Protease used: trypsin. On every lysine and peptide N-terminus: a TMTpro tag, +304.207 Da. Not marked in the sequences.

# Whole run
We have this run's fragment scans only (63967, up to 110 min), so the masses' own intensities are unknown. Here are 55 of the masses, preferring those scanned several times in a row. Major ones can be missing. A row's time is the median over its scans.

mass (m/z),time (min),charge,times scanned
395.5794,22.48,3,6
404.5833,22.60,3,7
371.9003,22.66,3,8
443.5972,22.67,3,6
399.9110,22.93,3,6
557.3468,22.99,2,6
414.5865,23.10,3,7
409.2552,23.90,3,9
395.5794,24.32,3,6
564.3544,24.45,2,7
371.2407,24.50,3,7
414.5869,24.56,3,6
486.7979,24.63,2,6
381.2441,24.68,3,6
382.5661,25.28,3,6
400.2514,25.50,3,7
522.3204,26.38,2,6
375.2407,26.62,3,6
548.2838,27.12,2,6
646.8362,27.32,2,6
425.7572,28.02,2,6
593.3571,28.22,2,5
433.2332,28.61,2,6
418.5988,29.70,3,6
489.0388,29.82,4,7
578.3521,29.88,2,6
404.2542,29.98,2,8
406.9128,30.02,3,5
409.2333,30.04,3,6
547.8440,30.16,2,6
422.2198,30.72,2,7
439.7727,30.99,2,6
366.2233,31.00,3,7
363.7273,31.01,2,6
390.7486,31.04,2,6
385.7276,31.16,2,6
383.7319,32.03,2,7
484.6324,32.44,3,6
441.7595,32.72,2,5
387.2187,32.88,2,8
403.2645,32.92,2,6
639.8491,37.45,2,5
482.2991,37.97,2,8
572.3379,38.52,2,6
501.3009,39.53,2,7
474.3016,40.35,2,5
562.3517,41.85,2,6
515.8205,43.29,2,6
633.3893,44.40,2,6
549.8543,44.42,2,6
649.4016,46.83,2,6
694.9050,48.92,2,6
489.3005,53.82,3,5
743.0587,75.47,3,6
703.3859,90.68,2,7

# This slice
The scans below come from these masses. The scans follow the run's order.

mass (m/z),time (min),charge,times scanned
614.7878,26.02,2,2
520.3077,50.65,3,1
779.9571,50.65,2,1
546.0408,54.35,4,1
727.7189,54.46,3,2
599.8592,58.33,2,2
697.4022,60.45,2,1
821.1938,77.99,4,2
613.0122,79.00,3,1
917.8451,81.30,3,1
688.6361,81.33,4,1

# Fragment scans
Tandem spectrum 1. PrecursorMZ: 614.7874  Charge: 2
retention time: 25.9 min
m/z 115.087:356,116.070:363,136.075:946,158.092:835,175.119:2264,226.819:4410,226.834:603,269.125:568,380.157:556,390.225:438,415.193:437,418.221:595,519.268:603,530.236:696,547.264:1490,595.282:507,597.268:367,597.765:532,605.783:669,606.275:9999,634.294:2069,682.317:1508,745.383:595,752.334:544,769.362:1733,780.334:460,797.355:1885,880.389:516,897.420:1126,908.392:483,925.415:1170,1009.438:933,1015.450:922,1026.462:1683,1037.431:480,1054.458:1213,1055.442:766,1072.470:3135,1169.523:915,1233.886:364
Peptide: unidentified

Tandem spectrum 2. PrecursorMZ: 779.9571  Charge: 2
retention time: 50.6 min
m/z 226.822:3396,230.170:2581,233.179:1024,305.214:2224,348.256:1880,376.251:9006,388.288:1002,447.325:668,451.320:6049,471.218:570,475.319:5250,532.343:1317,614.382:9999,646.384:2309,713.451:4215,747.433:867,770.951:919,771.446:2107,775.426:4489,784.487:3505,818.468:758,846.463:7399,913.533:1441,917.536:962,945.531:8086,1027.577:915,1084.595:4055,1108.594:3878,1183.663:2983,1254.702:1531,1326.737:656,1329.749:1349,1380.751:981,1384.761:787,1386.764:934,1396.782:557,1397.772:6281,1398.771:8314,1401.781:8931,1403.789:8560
Peptide: AVGNEAVYK (high)
Explained peaks: 614.382 [y2], 376.251 [b1], 945.531 [b7], 846.463 [b6], 451.320 [y1], 475.319 [b2], 775.426 [b5], 713.451 [y3], 1084.595 [y7], 1108.594 [b8], 784.487 [y4], 1183.663 [y8], 646.384 [b4], 305.214 [tag ion], 771.446 [precursor-NH3++], 348.256 [a1], 913.533 [y5], 532.343 [b3], 917.536 [a7], 770.951 [precursor-H2O++], 1027.577 [y6], 747.433 [a5], 818.468 [a6], 447.325 [a2]

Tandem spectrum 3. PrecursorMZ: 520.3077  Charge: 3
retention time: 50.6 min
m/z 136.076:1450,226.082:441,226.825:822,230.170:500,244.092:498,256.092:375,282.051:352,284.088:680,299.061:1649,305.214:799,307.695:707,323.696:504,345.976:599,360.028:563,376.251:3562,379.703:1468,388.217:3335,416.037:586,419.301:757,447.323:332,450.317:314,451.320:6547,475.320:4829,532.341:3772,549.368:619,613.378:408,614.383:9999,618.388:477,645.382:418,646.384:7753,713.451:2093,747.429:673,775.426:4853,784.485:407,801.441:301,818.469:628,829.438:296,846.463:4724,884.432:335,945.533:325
The same neutral mass as scan 2, at another charge and at about the same time. Recurring here: scan 2's b4, b5, b6, b7, y1, y2, y3 and y4.
Peptide: AVGNEAVYK (high)
Explained peaks: 614.383 [y2], 646.384 [b4], 451.320 [y1], 775.426 [b5], 475.320 [b2], 846.463 [b6], 532.341 [b3], 376.251 [b1], 713.451 [y3], 136.076 [immonium Y], 305.214 [tag ion], 307.695 [y2++], 747.429 [a5], 818.469 [a6], 244.092 [NE internal], 618.388 [a4], 226.082 [NE-H2O internal], 784.485 [y4], 447.323 [a2], 945.533 [b7], 829.438 [b6-NH3]

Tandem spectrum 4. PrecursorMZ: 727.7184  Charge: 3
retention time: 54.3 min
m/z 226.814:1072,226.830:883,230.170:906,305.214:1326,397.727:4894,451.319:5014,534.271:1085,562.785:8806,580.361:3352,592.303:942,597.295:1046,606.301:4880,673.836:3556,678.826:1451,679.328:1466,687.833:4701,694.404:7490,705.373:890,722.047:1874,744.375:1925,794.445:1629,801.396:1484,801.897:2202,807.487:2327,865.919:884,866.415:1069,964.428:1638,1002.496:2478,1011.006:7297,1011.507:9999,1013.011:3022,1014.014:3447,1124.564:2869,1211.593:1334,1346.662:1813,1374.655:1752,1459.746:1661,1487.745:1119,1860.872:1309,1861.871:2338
Peptide: FRADNTDSYINEK (high)
Explained peaks: 562.785 [b7++], 694.404 [y3], 451.319 [y1], 397.727 [b4++], 606.301 [b8++], 687.833 [b9++], 580.361 [y2], 1124.564 [b7], 807.487 [y4], 801.897 [b11++ M+1], 744.375 [b10++], 722.047 [precursor-NH3+++], 1346.662 [a9], 1374.655 [b9], 1459.746 [a10], 794.445 [b4], 801.396 [b11++], 679.328 [b9-H2O++ M+1], 678.826 [b9-H2O++], 1211.593 [b8], 305.214 [tag ion], 1487.745 [b10], 866.415 [b12++ M+1], 597.295 [b8-H2O++], 865.919 [b12++]

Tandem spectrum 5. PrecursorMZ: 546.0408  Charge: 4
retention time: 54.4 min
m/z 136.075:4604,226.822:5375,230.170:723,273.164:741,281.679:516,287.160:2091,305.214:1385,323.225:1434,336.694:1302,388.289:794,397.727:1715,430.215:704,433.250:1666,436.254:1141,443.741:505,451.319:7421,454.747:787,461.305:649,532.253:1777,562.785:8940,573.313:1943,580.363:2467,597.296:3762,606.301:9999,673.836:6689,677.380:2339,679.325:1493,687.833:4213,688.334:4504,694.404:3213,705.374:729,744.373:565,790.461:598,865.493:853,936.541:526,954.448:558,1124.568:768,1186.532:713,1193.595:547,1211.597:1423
Same neutral mass as scan 4, at another charge and at about the same time. Recurring here: that scan's b7++, b8, b8++, b9++, b10++, y1, y2 and y3.
Peptide: FRADNTDSYINEK (high)
Explained peaks: 606.301 [b8++], 562.785 [b7++], 451.319 [y1], 136.075 [immonium Y], 688.334 [b9++ M+1], 687.833 [b9++], 597.296 [b8-H2O++], 694.404 [y3], 580.363 [y2], 677.380 [y3-NH3], 397.727 [b4++], 679.325 [b9-NH3++], 1211.597 [b8], 305.214 [tag ion], 454.747 [b5++], 1124.568 [b7], 790.461 [y4-NH3], 744.373 [b10++], 1193.595 [b8-H2O], 281.679 [y2-H2O++]

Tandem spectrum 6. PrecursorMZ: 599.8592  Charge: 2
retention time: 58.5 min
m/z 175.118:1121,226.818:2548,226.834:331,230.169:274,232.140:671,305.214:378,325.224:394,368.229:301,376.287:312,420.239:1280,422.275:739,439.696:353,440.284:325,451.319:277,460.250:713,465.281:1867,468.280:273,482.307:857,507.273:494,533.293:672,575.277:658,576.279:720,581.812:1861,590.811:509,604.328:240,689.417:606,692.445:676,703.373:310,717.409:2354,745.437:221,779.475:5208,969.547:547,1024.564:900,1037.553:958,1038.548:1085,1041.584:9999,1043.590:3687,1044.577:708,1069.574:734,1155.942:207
Peptide: DSPLPPLR (high)
Explained peaks: 779.475 [y7], 717.409 [b4], 465.281 [y4-NH3], 420.239 [b1], 175.118 [y1], 482.307 [y4], 692.445 [y6], 689.417 [a4], 507.273 [b2], 305.214 [tag ion], 368.229 [y3-NH3], 604.328 [b3]

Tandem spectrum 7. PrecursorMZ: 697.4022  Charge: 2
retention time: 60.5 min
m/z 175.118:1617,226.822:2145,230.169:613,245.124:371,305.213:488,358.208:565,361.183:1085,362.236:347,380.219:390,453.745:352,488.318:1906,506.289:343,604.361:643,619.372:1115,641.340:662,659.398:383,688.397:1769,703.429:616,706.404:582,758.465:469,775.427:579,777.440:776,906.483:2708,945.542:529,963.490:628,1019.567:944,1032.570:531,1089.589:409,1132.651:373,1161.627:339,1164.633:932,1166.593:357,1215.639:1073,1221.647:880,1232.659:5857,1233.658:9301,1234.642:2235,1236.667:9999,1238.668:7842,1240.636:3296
Peptide: GSGISAEILSR (high)
Explained peaks: 906.483 [b7], 488.318 [y4], 688.397 [y6], 175.118 [y1], 619.372 [b4], 1019.567 [b8], 777.440 [b6], 706.404 [b5], 775.427 [y7], 358.208 [y3-NH3], 1032.570 [y10], 945.542 [y9], 305.213 [tag ion], 1132.651 [b9], 245.124 [y2-NH3], 362.236 [b1], 506.289 [b3]

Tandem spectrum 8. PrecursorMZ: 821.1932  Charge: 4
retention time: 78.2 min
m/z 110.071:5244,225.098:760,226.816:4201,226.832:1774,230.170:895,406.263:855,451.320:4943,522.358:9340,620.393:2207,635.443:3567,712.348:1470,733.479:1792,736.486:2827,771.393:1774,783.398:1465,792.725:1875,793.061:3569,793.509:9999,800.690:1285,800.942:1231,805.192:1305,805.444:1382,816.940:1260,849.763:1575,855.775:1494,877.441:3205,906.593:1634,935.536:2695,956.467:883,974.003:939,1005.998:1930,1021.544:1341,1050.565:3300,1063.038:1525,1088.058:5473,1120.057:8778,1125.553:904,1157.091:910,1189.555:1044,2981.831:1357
Peptide: TLTISDN(+0.98)GVGM(+15.99)TRDEVIDHLGTIAK (high)
Explained peaks: 793.509 [y5], 522.358 [y2], 1120.057 [b18++], 110.071 [immonium H], 451.320 [y1], 793.061 [b19+++ M+1], 635.443 [y3], 1050.565 [b7], 736.486 [y4], 935.536 [b6], 620.393 [b3], 1005.998 [b16++], 792.725 [b19+++], 733.479 [b4], 906.593 [y6], 805.444 [precursor-CH4SO++++ M+1], 805.192 [precursor-CH4SO++++], 816.940 [precursor-NH3++++], 956.467 [b15++], 406.263 [b1]

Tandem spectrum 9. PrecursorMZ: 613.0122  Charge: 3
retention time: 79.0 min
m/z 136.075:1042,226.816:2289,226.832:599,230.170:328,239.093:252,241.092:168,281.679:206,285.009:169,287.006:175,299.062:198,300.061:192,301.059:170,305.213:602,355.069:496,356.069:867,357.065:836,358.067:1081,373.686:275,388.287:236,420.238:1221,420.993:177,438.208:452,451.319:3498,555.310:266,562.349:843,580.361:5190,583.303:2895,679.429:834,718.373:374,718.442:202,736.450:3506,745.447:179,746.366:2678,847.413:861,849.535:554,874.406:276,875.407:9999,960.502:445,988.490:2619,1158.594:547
Peptide: DYYEILGVEK (high)
Explained peaks: 875.407 [b4], 580.361 [y2], 736.450 [y4], 451.319 [y1], 583.303 [b2], 746.366 [b3], 988.490 [b5], 420.238 [b1], 136.075 [immonium Y], 847.413 [a4], 562.349 [y2-H2O], 679.429 [y3], 305.213 [tag ion], 849.535 [y5], 1158.594 [b7], 960.502 [a5], 718.373 [a3], 555.310 [a2], 281.679 [y2-H2O++], 718.442 [y4-H2O]

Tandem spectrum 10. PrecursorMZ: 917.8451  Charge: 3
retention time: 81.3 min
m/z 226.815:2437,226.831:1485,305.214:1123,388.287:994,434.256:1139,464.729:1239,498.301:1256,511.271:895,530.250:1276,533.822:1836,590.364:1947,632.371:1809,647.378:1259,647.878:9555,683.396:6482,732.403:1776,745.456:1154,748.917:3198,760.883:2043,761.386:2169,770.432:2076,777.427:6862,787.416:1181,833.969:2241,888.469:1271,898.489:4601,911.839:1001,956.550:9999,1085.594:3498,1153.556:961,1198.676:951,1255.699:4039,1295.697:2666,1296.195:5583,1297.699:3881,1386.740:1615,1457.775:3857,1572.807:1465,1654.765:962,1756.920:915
Peptide: EKEALDAMGIEPNIGLISSR (high)
Explained peaks: 956.550 [y9], 647.878 [b6++], 777.427 [b9++], 683.396 [b7++], 898.489 [b11++], 1255.699 [y12], 1457.775 [y14], 1085.594 [y10], 748.917 [b8++], 833.969 [b10++], 590.364 [b5++], 533.822 [b4++], 632.371 [y6], 1386.740 [y13], 1572.807 [y15], 498.301 [b3++], 745.456 [y7], 434.256 [b1], 305.214 [tag ion], 911.839 [precursor-H2O+++], 1198.676 [y11], 1756.920 [y17]

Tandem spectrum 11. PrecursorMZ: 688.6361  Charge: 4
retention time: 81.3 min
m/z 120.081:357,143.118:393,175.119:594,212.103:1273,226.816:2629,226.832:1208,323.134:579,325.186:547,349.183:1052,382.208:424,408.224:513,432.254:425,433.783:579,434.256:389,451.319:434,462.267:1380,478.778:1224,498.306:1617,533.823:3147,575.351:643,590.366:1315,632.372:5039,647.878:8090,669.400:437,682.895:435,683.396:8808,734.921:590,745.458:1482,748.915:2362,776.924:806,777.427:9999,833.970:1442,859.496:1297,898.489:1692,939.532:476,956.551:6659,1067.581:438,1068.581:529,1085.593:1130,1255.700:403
Same neutral mass as scan 10, at another charge and at about the same time. Recurring here: scan 10's b9++, b10++, b11++, y6, y7, y9, y10 and y12.
Peptide: EKEALDAMGIEPNIGLISSR (high)
Explained peaks: 777.427 [b9++], 683.396 [b7++], 647.878 [b6++], 956.551 [y9], 632.372 [y6], 533.823 [b4++], 748.915 [b8++], 898.489 [b11++], 498.306 [b3++], 745.458 [y7], 833.970 [b10++], 462.267 [y4], 590.366 [b5++], 859.496 [y8], 212.103 [PN internal], 478.778 [y9++], 1085.593 [y10], 349.183 [y3], 575.351 [y5], 175.119 [y1], 433.783 [b2++], 325.186 [PNI internal], 1068.581 [y10-H2O M+1], 939.532 [y9-NH3], 1067.581 [y10-H2O], 382.208 [PNIG internal], 1255.700 [y12], 434.256 [b1]

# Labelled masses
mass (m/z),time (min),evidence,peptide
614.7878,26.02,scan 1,unlabelled
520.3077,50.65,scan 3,AVGNEAVYK
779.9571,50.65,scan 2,AVGNEAVYK
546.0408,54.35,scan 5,FRADNTDSYINEK
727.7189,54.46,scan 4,FRADNTDSYINEK
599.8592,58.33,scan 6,DSPLPPLR
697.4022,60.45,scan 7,GSGISAEILSR
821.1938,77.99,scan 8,TLTISDN(+0.98)GVGM(+15.99)TRDEVIDHLGTIAK
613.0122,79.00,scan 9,DYYEILGVEK
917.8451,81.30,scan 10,EKEALDAMGIEPNIGLISSR
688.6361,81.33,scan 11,EKEALDAMGIEPNIGLISSR